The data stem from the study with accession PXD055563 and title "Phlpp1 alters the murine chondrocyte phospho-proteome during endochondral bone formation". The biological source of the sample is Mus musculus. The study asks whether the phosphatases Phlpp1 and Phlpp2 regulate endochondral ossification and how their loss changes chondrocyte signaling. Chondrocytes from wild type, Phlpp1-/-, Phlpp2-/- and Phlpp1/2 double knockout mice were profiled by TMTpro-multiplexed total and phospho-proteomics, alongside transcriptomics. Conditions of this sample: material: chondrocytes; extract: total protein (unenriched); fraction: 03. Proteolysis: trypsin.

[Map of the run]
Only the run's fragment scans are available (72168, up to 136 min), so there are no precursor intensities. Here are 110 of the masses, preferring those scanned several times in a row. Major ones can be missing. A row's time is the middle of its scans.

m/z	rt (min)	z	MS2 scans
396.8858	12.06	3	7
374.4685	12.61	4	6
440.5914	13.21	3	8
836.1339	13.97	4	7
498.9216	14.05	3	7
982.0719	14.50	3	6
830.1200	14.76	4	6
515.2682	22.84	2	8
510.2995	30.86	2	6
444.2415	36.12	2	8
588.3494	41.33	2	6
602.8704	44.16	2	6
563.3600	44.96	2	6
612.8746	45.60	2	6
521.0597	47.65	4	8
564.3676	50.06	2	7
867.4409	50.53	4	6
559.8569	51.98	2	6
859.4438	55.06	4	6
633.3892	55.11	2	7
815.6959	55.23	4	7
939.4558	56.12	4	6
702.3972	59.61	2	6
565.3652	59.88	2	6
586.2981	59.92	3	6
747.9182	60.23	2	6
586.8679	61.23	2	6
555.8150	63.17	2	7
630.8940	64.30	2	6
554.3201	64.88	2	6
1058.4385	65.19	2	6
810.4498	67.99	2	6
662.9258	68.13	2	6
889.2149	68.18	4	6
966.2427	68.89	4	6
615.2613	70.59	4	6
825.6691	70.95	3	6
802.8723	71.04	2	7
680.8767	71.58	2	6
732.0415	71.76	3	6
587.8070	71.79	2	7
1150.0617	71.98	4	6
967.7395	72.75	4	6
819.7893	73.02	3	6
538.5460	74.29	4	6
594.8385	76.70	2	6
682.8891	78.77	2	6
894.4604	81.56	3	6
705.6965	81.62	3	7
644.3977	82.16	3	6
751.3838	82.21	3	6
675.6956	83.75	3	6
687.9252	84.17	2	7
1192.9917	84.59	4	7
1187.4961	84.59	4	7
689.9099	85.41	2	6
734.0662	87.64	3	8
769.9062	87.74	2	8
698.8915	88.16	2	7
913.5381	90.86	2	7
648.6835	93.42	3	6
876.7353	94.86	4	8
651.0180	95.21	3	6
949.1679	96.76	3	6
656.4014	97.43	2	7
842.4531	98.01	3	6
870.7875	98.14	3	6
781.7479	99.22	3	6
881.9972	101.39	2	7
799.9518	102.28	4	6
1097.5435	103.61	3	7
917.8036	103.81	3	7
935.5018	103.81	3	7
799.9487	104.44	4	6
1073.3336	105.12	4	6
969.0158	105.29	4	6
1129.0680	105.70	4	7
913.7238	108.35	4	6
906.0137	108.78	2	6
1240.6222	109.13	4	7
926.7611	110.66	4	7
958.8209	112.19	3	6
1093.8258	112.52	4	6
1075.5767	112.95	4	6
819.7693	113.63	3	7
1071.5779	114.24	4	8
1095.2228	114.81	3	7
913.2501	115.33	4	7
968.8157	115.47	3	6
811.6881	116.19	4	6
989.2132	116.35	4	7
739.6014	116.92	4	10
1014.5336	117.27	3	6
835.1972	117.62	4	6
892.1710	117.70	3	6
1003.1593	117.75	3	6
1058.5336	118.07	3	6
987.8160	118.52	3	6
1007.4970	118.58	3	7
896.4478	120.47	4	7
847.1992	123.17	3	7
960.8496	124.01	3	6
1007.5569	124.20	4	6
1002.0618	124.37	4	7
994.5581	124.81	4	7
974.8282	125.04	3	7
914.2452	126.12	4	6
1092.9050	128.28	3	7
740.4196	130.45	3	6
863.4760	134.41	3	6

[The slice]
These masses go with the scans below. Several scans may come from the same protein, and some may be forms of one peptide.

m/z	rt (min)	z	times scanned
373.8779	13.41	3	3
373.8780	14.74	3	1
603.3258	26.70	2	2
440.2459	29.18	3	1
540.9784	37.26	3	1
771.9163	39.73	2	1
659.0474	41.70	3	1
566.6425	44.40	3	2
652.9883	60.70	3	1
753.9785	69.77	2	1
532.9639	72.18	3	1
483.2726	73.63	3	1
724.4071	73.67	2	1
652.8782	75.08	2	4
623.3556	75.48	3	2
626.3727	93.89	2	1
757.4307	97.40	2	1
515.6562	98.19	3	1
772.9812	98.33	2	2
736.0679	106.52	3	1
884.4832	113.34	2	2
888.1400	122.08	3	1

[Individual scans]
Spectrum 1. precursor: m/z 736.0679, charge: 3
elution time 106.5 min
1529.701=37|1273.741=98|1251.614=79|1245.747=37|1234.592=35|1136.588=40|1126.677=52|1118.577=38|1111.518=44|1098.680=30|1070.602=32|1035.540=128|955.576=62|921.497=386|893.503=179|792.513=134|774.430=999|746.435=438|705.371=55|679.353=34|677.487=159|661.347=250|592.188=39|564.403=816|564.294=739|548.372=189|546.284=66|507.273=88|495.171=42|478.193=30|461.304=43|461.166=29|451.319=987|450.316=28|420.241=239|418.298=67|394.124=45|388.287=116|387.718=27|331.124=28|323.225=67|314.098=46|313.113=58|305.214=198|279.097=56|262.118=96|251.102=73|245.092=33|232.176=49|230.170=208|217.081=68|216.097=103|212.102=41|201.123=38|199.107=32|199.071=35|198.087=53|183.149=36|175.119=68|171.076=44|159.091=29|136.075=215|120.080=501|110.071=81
Best hit: [TMTpro]-DSGPLFNTDYDILK[TMTpro] [firm, 99%]
Matched peaks:
F immonium 120.08
Y immonium 136.08
int NT-H2O 198.09
int TD-H2O 199.07
int NT 216.10
int TD 217.08
int DY-CO 251.10
int FN 262.12
int DY 279.10
whole tag 305.21
int NTD-H2O 313.11
int NTD 331.12
int DYD 394.12
b1 420.24
y1 451.32
int FNTD 478.19
int TDYD 495.17
b2 507.27
b3-H2O 546.28
b3 564.29
y2 564.40
b4 661.35
y3 677.49
a5 746.44
b5 774.43
y4 792.51
a6 893.50
b6 921.50
y5 955.58
b7 1035.54
y6 1070.60
b8-H2O 1118.58
b8 1136.59
b9-NH3 1234.59
b9 1251.61
b11 1529.70

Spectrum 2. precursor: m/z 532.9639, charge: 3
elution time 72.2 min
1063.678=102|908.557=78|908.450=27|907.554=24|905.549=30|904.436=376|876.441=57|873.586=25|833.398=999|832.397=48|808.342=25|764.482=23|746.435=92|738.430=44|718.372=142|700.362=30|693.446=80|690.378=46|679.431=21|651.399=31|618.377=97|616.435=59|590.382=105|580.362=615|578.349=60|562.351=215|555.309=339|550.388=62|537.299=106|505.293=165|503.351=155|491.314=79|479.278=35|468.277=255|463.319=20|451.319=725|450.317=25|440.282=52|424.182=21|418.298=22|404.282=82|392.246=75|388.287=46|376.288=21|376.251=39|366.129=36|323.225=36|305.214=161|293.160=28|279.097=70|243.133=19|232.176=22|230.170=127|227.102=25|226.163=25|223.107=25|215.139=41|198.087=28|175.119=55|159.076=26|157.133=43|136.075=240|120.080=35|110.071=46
Best hit: [TMTpro]-YSYDALEK[TMTpro] [firm, 99%]
Matched peaks:
Y immonium 136.08
int LE-CO 215.14
y1^2 226.16
int LE 243.13
int YD 279.10
whole tag 305.21
int SYD 366.13
a1 440.28
y1 451.32
b1 468.28
b2-H2O 537.30
b2 555.31
y2-H2O 562.35
y2 580.36
a3 690.38
y3 693.45
b3-H2O 700.36
b3 718.37
y4 764.48
b4 833.40
a5 876.44
b5 904.44

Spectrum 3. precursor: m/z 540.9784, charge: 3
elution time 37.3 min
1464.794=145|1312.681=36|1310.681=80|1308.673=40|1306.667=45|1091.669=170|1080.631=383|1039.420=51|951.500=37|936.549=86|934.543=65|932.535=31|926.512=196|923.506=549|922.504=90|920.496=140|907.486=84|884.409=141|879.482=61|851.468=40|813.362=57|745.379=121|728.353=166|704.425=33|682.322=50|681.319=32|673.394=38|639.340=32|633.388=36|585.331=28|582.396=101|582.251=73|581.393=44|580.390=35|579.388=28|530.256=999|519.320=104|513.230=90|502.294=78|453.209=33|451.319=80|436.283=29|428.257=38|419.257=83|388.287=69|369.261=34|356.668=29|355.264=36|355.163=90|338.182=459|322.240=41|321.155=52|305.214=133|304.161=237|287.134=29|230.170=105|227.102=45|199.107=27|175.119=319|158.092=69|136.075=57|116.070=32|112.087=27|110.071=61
Best hit: [TMTpro]-K[TMTpro]PAADPEER [good, 95%]
Matched peaks:
R-NH3 immonium 112.09
y1-NH3 158.09
y1 175.12
y2-NH3 287.13
y2 304.16
whole tag 305.21
int PAAD 355.16
b1^2 369.26
y4-NH3 513.23
y4 530.26
y8 884.41
b5 1091.67

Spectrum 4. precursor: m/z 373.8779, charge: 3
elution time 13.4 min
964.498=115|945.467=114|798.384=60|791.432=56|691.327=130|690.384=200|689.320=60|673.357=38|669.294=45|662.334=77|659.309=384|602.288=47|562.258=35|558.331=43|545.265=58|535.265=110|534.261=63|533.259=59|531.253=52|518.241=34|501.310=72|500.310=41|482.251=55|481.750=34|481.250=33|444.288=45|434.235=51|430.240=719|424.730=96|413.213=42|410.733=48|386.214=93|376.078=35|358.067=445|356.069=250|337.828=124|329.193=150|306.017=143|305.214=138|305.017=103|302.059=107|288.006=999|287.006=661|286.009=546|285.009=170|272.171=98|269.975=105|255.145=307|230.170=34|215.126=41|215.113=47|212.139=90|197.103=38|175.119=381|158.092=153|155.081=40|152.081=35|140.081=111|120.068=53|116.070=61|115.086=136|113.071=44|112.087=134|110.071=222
Best hit: [TMTpro]-RDGGASPR [good, 95%]
Matched peaks:
R-NH3 immonium 112.09
y1-NH3 158.09
y1 175.12
y2-NH3 255.15
y2 272.17
whole tag 305.21
y4-NH3 413.21
b6^2 424.73
y4 430.24
b2-H2O 558.33
y7 659.31
b4-NH3 673.36
b4 690.38

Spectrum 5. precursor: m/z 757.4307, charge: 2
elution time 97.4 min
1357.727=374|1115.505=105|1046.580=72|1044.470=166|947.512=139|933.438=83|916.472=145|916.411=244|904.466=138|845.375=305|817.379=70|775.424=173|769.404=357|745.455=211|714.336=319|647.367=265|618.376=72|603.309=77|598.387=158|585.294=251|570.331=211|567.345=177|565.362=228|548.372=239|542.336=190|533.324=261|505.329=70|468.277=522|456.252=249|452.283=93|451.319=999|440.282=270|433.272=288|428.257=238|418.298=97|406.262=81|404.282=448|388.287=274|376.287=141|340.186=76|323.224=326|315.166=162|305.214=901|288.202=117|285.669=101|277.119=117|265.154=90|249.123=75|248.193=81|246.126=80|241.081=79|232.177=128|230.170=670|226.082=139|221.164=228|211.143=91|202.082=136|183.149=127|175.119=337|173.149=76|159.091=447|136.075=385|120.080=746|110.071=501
Best hit: [TMTpro]-YVSDFFK[TMTpro] [firm, 98%]
Matched peaks:
F immonium 120.08
Y immonium 136.08
whole tag 305.21
a1 440.28
y1 451.32
b1 468.28
b2 567.35
y2 598.39
y3 745.46
b4 769.40
b5 916.47
y5 947.51
y6 1046.58

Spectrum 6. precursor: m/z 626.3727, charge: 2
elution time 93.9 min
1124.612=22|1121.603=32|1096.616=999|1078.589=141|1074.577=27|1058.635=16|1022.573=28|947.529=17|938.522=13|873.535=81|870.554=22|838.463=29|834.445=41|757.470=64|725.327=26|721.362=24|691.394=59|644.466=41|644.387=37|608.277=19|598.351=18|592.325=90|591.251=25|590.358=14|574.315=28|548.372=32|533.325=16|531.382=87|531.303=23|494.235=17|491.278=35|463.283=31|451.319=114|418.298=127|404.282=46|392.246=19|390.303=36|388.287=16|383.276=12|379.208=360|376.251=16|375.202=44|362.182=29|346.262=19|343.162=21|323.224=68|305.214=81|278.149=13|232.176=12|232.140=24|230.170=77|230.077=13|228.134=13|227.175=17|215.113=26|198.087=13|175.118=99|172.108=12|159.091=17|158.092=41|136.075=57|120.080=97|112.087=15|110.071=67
Best hit: [TMTpro]-LLINDFGR [firm, 99%]
Matched peaks:
R-NH3 immonium 112.09
F immonium 120.08
y1-NH3 158.09
y1 175.12
y2-NH3 215.11
y2 232.14
whole tag 305.21
int IND 343.16
y3-NH3 362.18
y3 379.21
a1 390.30
b1 418.30
y4 494.24
b2 531.38
y5-NH3 591.25
y5 608.28
b3 644.47
y6 721.36
y7 834.45
b5 873.54

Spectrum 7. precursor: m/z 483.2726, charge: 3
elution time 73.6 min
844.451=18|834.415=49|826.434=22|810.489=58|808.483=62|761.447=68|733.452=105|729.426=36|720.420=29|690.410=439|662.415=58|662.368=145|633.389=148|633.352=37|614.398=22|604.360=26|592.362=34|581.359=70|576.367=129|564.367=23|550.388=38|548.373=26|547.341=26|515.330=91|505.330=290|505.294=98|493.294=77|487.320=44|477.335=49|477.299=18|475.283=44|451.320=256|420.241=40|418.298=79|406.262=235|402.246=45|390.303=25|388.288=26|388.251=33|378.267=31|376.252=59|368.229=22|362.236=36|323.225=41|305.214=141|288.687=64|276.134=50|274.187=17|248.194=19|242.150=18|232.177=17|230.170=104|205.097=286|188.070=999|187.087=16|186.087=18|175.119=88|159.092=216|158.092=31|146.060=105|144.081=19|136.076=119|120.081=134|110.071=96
Best hit: [TMTpro]-AEVDDVIQVR [good, 90%]
Matched peaks:
y1-NH3 158.09
y1 175.12
y2 274.19
whole tag 305.21
b1 376.25
y3 402.25
a2 477.30
b2 505.29
y4 515.33
a3 576.37
b3 604.36
y5 614.40
y6 729.43
y7-H2O 826.43
b5 834.42
y7 844.45

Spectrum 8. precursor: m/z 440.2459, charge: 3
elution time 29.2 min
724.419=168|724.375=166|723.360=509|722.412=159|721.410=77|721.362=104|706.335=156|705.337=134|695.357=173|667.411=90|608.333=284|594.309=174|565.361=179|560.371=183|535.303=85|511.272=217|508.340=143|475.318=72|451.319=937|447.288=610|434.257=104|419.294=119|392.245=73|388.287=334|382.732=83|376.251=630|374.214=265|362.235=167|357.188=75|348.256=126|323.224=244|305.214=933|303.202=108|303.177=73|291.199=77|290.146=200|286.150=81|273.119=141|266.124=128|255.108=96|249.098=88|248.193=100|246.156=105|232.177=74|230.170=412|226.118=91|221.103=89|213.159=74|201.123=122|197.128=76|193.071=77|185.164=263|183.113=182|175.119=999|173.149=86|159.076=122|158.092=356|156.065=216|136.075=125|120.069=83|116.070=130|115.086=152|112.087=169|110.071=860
Best hit: [TMTpro]-AALTM[Oxidation]HQAR [firm, 99%]
Matched peaks:
H immonium 110.07
R-NH3 immonium 112.09
y1-NH3 158.09
y1 175.12
y2 246.16
whole tag 305.21
a1 348.26
y3-NH3 357.19
y3 374.21
b1 376.25
a2 419.29
b2 447.29
y4 511.27
b3 560.37
y5-CH4SO 594.31
y6-CH4SO 695.36

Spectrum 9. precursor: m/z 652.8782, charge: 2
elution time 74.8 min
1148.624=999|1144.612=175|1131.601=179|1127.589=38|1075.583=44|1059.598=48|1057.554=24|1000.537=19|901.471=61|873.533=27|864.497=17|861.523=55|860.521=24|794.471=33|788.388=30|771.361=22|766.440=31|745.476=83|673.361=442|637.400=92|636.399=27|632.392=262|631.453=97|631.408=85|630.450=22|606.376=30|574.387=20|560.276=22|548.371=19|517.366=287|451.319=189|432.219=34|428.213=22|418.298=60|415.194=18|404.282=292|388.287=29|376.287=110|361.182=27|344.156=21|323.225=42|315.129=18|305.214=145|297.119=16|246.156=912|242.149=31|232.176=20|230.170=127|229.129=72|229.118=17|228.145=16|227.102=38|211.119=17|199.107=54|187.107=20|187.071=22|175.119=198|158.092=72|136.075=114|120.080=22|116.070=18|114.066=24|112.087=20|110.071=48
Best hit: [TMTpro]-VLDLQADAR [firm, 99%]
Matched peaks:
R-NH3 immonium 112.09
y1-NH3 158.09
y1 175.12
int AD 187.07
y2-H2O 228.15
int LD 229.12
y2-NH3 229.13
int LQ 242.15
y2 246.16
whole tag 305.21
int QAD 315.13
y3-NH3 344.16
y3 361.18
a1 376.29
b1 404.28
y4-NH3 415.19
int DLQA 428.21
y4 432.22
b2 517.37
y5 560.28
b3 632.39
y6 673.36
b4 745.48
y7-NH3 771.36
y7 788.39
b5 873.53
y8 901.47
b7 1059.60

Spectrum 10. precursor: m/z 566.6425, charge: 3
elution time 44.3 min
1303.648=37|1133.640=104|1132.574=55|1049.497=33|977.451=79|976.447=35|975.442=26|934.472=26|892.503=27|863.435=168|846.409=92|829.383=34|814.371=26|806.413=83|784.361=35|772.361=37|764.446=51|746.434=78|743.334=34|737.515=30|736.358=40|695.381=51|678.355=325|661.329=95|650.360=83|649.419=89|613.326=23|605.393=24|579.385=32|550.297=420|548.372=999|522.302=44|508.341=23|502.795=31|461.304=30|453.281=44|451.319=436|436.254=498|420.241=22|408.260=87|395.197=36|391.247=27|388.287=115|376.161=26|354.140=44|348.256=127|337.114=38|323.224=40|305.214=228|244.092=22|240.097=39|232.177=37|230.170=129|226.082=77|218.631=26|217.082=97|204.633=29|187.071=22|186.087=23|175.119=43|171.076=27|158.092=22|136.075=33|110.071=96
Best hit: [TMTpro]-MNQQGADTPK[TMTpro] [firm, 99%]
Matched peaks:
int QG-CO 158.09
int QG 186.09
int AD 187.07
int DT 217.08
int GAD 244.09
whole tag 305.21
a1 408.26
b1 436.25
y1 451.32
a2 522.30
y2 548.37
b2 550.30
y3 649.42
a3 650.36
b3-NH3 661.33
b3 678.36
y4-H2O 746.43
y4 764.45
b4 806.41
b5-NH3 846.41
b5 863.44
y6 892.50
b6 934.47
b7 1049.50

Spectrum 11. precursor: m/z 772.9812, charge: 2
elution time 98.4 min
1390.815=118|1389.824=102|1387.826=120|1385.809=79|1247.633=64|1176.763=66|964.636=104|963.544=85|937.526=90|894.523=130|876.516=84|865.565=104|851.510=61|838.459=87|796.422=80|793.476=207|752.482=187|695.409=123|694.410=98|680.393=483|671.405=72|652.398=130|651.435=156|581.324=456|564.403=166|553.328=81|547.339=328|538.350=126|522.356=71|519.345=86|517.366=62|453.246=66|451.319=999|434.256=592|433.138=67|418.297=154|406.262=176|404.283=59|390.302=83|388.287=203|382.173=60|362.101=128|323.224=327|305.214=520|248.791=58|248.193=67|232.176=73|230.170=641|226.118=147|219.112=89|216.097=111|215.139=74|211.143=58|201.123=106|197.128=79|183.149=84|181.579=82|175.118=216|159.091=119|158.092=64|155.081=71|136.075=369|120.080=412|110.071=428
Best hit: [TMTpro]-EFVITSLK[TMTpro] [firm, 99%]
Matched peaks:
F immonium 120.08
int IT-H2O 197.13
int SL 201.12
int IT 215.14
whole tag 305.21
a1 406.26
b1 434.26
y1 451.32
a2 553.33
y2 564.40
b2 581.32
y3 651.44
a3 652.40
b3 680.39
y4 752.48
b4 793.48
y5 865.57
b5-H2O 876.52
b5 894.52
b6-H2O 963.54
y6 964.64

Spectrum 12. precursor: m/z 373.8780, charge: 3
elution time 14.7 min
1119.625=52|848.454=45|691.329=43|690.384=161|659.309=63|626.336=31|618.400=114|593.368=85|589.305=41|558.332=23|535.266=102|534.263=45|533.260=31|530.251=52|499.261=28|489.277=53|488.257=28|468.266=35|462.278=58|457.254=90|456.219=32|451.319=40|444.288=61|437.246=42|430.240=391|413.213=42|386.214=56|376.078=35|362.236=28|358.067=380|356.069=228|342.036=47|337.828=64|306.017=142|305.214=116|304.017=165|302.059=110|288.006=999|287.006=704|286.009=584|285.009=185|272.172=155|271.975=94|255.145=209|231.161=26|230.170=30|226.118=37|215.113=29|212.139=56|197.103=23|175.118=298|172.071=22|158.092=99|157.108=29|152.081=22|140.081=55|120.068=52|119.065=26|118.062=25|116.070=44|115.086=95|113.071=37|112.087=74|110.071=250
The same precursor as scan 4. Recurring here: scan 4's b4, y1, y2, y4 and y7.
Best hit: [TMTpro]-RDGGASPR [good, 95%]
Matched peaks:
R-NH3 immonium 112.09
y1-H2O 157.11
y1-NH3 158.09
y1 175.12
b1^2 231.16
y2-NH3 255.15
y2 272.17
whole tag 305.21
y4-NH3 413.21
y4 430.24
b2-H2O 558.33
y7 659.31
b4 690.38
b6 848.45

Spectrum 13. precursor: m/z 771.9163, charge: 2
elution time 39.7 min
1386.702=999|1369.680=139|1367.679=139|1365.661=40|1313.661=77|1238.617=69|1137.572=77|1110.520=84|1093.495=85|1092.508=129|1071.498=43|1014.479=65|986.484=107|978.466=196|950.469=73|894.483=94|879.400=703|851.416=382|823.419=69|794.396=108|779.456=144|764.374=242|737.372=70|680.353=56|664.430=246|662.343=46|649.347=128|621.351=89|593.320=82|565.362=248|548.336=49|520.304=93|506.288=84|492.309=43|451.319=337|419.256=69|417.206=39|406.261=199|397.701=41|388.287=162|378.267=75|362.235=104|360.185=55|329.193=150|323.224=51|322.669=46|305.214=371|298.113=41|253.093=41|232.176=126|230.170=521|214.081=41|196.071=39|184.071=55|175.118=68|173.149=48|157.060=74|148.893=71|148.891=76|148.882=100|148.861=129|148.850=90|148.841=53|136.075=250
Best hit: [TMTpro]-TNEDDVNK[TMTpro] [firm, 99%]
Matched peaks:
whole tag 305.21
a1 378.27
b1 406.26
y1 451.32
a2 492.31
b2 520.30
y2-NH3 548.34
y2 565.36
a3 621.35
b3 649.35
y3 664.43
b4 764.37
y4 779.46
b5 879.40
y5 894.48
a6 950.47
b6 978.47
b7 1092.51
y7 1137.57

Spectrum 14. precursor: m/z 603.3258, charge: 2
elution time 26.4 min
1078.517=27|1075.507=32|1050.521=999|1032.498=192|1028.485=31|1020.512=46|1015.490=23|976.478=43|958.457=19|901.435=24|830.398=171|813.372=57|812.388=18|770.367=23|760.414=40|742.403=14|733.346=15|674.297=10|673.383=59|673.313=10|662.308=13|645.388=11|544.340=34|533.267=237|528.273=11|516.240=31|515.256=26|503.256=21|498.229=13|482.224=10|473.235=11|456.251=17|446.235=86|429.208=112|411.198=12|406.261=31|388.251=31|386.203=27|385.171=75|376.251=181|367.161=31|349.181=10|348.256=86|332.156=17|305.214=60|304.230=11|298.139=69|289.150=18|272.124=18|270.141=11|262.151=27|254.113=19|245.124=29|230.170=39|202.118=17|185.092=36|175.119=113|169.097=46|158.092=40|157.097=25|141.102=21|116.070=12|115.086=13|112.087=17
Best hit: [TMTpro]-APAESPSSR [firm, 99%]
Matched peaks:
R-NH3 immonium 112.09
y1-NH3 158.09
y1 175.12
y2-NH3 245.12
int SPS-H2O 254.11
y2 262.15
int SPS 272.12
int PAE 298.14
whole tag 305.21
y3-NH3 332.16
a1 348.26
y3 349.18
b1 376.25
int PAES 385.17
y4-NH3 429.21
y4 446.24
int PAESP 482.22
y5-H2O 515.26
y5-NH3 516.24
y5 533.27
b3 544.34
a4 645.39
y6 662.31
b4 673.38
y7 733.35
b5-H2O 742.40
b5 760.41
y8-H2O 812.39
y8-NH3 813.37
y8 830.40

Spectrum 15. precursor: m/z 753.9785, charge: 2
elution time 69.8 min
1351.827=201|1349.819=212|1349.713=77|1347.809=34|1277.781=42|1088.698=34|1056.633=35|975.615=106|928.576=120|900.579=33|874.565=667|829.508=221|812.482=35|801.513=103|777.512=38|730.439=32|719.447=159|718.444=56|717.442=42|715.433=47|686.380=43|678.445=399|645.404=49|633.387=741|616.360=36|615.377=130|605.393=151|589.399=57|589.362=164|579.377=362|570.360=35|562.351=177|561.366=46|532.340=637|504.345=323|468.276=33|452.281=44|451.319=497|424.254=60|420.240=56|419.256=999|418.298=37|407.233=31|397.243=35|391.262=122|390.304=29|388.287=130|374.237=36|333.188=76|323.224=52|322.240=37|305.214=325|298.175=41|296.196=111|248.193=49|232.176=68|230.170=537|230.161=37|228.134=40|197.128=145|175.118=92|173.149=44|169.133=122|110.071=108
Best hit: [TMTpro]-NLTPVVQK[TMTpro] [firm, 99%]
Matched peaks:
int PV-CO 169.13
int PV 197.13
int VQ 228.13
int PVV 296.20
int TPV 298.18
whole tag 305.21
a1 391.26
int TPVV 397.24
b1 419.26
int PVVQ 424.25
y1 451.32
a2 504.35
b2 532.34
y2-H2O 561.37
y2-NH3 562.35
y2 579.38
a3 605.39
b3-H2O 615.38
b3-NH3 616.36
b3 633.39
y3 678.45
b4 730.44
y4 777.51
a5 801.51
b5-NH3 812.48
b5 829.51
y5 874.57
a6 900.58
b6 928.58
y6 975.62
b7 1056.63
y7 1088.70

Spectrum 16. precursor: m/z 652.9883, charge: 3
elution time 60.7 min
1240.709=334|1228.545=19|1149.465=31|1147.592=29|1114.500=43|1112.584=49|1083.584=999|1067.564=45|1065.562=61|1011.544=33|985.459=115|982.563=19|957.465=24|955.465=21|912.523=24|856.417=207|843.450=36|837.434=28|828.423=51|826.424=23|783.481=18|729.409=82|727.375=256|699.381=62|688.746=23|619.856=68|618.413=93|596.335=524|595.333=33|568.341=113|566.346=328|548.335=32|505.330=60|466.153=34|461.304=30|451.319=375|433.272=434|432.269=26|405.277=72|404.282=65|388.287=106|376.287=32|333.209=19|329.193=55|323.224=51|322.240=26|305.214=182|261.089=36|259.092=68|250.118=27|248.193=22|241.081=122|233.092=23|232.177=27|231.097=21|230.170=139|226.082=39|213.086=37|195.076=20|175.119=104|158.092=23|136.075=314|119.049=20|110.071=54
Best hit: [TMTpro]-QYMEEENYDK[TMTpro] [firm, 99%]
Matched peaks:
Y immonium 136.08
int EE-CO 231.10
int EE-H2O 241.08
int EE 259.09
int ME 261.09
whole tag 305.21
a1 405.28
b1 433.27
y1 451.32
y2-H2O 548.34
y2 566.35
a2 568.34
b2 596.34
a3 699.38
b3 727.38
y3 729.41
y4-NH3 826.42
a4 828.42
y4 843.45
b4 856.42
y5-NH3 955.47
a5 957.47
b5 985.46
b6 1114.50
b7 1228.55

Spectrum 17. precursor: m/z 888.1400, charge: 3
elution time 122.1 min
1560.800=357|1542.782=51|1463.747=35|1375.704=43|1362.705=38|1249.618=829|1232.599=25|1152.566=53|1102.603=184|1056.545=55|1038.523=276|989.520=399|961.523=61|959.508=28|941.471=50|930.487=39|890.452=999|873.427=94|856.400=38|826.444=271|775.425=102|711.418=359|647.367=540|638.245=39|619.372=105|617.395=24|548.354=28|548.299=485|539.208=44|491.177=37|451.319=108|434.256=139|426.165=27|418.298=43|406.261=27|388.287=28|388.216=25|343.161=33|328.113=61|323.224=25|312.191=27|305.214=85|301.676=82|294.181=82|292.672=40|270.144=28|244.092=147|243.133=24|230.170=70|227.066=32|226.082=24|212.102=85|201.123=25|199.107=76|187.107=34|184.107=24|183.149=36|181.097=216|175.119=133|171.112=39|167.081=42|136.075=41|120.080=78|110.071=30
Best hit: [TMTpro]-ENVQDVLPTLPNPDDYFLLR [firm, 99%]
Matched peaks:
F immonium 120.08
Y immonium 136.08
int PT-CO 171.11
y1 175.12
int PT-H2O 181.10
int PN-CO 184.11
int PT 199.11
int PN 212.10
int QD 244.09
int LPT-H2O 294.18
whole tag 305.21
int LPT 312.19
int PDD 328.11
int VQD 343.16
a1 406.26
int DYF 426.17
b1 434.26
int PDDY 491.18
int PNPDD 539.21
b2 548.30
y4 548.35
a3 619.37
int PDDYF 638.25
b3 647.37
y5 711.42
b4 775.43
y6 826.44
b5-NH3 873.43
b5 890.45
y7 941.47
a6 961.52
b6 989.52
y8 1038.52
b7 1102.60
y9 1152.57
y10-NH3 1232.60
y10 1249.62
y11 1362.71
y12 1463.75
y13-H2O 1542.78
y13 1560.80

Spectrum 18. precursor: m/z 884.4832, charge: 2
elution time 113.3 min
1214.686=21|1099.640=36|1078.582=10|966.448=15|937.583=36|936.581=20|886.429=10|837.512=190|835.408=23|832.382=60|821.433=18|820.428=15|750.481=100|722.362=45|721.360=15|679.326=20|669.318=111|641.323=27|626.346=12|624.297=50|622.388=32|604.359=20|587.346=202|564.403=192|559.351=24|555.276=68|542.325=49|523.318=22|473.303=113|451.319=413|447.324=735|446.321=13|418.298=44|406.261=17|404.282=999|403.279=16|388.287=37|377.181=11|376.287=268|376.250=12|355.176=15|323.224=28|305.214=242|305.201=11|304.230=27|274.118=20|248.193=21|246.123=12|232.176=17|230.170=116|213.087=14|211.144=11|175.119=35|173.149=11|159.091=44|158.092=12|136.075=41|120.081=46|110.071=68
Best hit: [TMTpro]-VC[Trioxidation]NYVSWIK[TMTpro] [good, 90%]
Matched peaks:
Y immonium 136.08
W immonium 159.09
int SW-CO 246.12
int SW 274.12
whole tag 305.21
a1 376.29
int NYV 377.18
b1 404.28
y1 451.32
b2 555.28
y2 564.40
a3 641.32
b3 669.32
y3 750.48
b4 832.38
y4 837.51
y5 936.58
y6 1099.64

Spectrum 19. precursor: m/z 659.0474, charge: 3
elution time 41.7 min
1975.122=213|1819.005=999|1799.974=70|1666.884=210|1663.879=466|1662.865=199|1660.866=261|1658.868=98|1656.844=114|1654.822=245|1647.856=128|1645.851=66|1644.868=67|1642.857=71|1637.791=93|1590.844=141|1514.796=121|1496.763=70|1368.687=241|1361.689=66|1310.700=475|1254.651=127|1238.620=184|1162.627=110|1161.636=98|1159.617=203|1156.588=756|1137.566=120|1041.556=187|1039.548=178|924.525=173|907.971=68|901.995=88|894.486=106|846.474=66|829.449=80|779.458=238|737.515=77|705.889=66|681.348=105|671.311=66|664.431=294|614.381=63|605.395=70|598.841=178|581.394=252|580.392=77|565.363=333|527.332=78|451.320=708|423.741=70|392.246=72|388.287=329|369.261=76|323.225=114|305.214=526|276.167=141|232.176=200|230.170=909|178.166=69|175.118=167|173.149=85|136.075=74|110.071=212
Compared with scan 13, this peptide measures about 432.30 Da heavier. Shared peaks include that scan's y1, y2, y3, y4, y5 and y7.
Best hit: [TMTpro]-K[TMTpro]TNEDDVNK[TMTpro] [firm, 99%]
Matched peaks:
whole tag 305.21
b1^2 369.26
y1 451.32
y2 565.36
b5^2 598.84
y3 664.43
b7^2 705.89
b1 737.52
y4 779.46
y5 894.49
y7 1137.57
y8 1238.62
p 1975.12

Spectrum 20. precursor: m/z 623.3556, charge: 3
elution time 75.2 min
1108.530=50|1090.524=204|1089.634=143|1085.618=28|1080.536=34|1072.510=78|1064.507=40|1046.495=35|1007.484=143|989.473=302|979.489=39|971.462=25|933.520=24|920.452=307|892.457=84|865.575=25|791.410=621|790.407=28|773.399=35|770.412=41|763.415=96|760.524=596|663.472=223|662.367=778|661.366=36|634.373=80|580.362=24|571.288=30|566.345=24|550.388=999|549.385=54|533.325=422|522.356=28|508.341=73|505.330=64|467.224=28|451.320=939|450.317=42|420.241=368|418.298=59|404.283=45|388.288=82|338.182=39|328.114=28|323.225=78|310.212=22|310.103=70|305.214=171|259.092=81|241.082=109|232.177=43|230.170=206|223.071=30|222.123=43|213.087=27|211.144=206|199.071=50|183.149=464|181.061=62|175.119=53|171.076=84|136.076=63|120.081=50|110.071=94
Best hit: [TMTpro]-DLEEESTPIVK[TMTpro] [firm, 99%]
Matched peaks:
int PI-CO 183.15
int PI 211.14
int EE-H2O 241.08
int EE 259.09
whole tag 305.21
int PIV 310.21
b1 420.24
y1 451.32
a2 505.33
b2 533.33
y2 550.39
a3 634.37
b3 662.37
y3 663.47
y4 760.52
a4 763.42
b4-H2O 773.40
b4 791.41
a5 892.46
b5 920.45
a6 979.49
b6-H2O 989.47
b6 1007.48
a7 1080.54
b7-H2O 1090.52
b7 1108.53

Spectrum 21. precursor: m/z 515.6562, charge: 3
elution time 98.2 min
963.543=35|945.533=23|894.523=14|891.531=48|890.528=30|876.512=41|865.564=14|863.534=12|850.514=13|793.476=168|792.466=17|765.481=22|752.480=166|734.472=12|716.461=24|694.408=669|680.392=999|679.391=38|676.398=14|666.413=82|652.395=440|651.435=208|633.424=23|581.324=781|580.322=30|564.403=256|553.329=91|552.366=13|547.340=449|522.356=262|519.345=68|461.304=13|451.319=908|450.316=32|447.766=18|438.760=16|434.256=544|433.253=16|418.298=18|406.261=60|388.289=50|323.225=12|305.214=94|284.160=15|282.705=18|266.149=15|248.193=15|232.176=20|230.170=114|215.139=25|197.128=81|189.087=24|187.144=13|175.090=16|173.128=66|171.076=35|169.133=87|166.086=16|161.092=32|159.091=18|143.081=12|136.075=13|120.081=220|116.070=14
Same neutral mass as scan 11, in a different charge state and at about the same time. Shared peaks include scan 11's b3, b4, b5, y1, y2, y3, y4 and y5.
Best hit: [TMTpro]-EFVITSLK[TMTpro] [firm, 99%]
Matched peaks:
F immonium 120.08
int TS-CO 161.09
int TS-H2O 171.08
int IT-CO 187.14
int TS 189.09
int IT-H2O 197.13
int IT 215.14
y2^2 282.71
whole tag 305.21
a1 406.26
b1 434.26
y1 451.32
a2 553.33
y2 564.40
b2 581.32
y3-H2O 633.42
y3 651.44
a3 652.40
b3 680.39
y4-H2O 734.47
y4 752.48
a4 765.48
b4 793.48
y5 865.56
b5-H2O 876.51
b5 894.52
b6-H2O 963.54

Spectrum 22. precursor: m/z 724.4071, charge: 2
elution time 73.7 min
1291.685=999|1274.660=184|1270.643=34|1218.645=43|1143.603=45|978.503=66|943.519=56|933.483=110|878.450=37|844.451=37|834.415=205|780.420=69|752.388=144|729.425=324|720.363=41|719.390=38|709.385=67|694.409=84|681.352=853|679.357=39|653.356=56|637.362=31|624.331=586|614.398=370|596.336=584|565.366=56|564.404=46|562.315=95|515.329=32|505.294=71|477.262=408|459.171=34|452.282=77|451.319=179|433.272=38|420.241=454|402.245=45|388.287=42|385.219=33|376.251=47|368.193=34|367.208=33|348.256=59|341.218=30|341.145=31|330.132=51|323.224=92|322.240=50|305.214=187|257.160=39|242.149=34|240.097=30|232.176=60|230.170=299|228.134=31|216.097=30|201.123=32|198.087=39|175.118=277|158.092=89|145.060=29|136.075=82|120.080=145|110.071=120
Same neutral mass as scan 7, at another charge and at about the same time. Shared peaks include that scan's b2, b5, y1, y3, y4, y5, y6 and y7.
Best hit: [TMTpro]-AEVDDVIQVR [firm, 99%]
Matched peaks:
y1-NH3 158.09
y1 175.12
y2-NH3 257.16
whole tag 305.21
int VDD 330.13
int VIQ 341.22
a1 348.26
b1 376.25
y3-NH3 385.22
y3 402.25
int EVDD 459.17
b2 505.29
y4 515.33
y5 614.40
b4 719.39
y6 729.43
b5 834.42
y7 844.45
b6 933.48
y8 943.52

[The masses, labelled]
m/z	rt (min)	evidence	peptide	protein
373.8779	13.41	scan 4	[TMTpro]-RDGGASPR	Slbp
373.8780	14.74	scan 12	[TMTpro]-RDGGASPR	Slbp
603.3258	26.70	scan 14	[TMTpro]-APAESPSSR	Pold3
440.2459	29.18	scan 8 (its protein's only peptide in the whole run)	[TMTpro]-AALTM[Oxidation]HQAR	Rusf1 (rests on one peptide)
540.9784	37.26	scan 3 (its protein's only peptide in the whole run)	[TMTpro]-K[TMTpro]PAADPEER	Zc3h8 (rests on one peptide)
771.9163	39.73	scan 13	[TMTpro]-TNEDDVNK[TMTpro]	Uncharacterized protein KIAA1143 homolog (Q8K039)
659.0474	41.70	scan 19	[TMTpro]-K[TMTpro]TNEDDVNK[TMTpro]	Uncharacterized protein KIAA1143 homolog (Q8K039)
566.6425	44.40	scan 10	[TMTpro]-MNQQGADTPK[TMTpro]	Sec14l2
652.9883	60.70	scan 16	[TMTpro]-QYMEEENYDK[TMTpro]	Tomm70
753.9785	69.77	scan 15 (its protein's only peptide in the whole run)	[TMTpro]-NLTPVVQK[TMTpro]	Lamp2 (rests on one peptide)
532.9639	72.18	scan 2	[TMTpro]-YSYDALEK[TMTpro]	Atp13a1
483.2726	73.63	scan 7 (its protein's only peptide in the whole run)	[TMTpro]-AEVDDVIQVR	F5 (rests on one peptide)
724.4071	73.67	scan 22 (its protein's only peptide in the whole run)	[TMTpro]-AEVDDVIQVR	F5 (rests on one peptide)
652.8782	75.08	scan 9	[TMTpro]-VLDLQADAR	Atp13a1
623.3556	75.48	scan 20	[TMTpro]-DLEEESTPIVK[TMTpro]	Atp13a1
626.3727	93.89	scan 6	[TMTpro]-LLINDFGR	Slbp
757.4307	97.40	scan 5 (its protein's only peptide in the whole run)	[TMTpro]-YVSDFFK[TMTpro]	Plpp2 (or a close relative) (rests on one peptide)
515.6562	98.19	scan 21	[TMTpro]-EFVITSLK[TMTpro]	Atp13a1
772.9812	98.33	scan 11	[TMTpro]-EFVITSLK[TMTpro]	Atp13a1
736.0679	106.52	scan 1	[TMTpro]-DSGPLFNTDYDILK[TMTpro]	Pold3
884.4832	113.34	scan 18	[TMTpro]-VC[Trioxidation]NYVSWIK[TMTpro]	PRSS1 of Bos taurus, a contaminant
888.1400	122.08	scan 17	[TMTpro]-ENVQDVLPTLPNPDDYFLLR	Sec14l2

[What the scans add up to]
- Scans 1 and 14: 2 peptides of DNA polymerase delta subunit 3 (Pold3, Q9EQ28). These scans cover residues 110-123 and 144-152 of its 462 residues.
- Scans 2, 9, 11, 20 and 21: 4 peptides of Endoplasmic reticulum transmembrane helix translocase (Atp13a1, Q9EPE9). These scans cover residues 176-183, 369-377, 843-850 and 936-946 of its 1200 residues.
- Scans 4, 6 and 12: 2 peptides of Histone RNA hairpin-binding protein (Slbp, P97440). These scans cover residues 15-22 and 99-106 of its 275 residues.
- Scans 10 and 17: 2 peptides of SEC14-like protein 2 (Sec14l2, Q99J08). These scans cover residues 21-40 and 394-403 of its 403 residues.
- Scans 13 and 19: 2 peptides of Uncharacterized protein KIAA1143 homolog (Q8K039). These scans cover residues 120-128 of its 155 residues.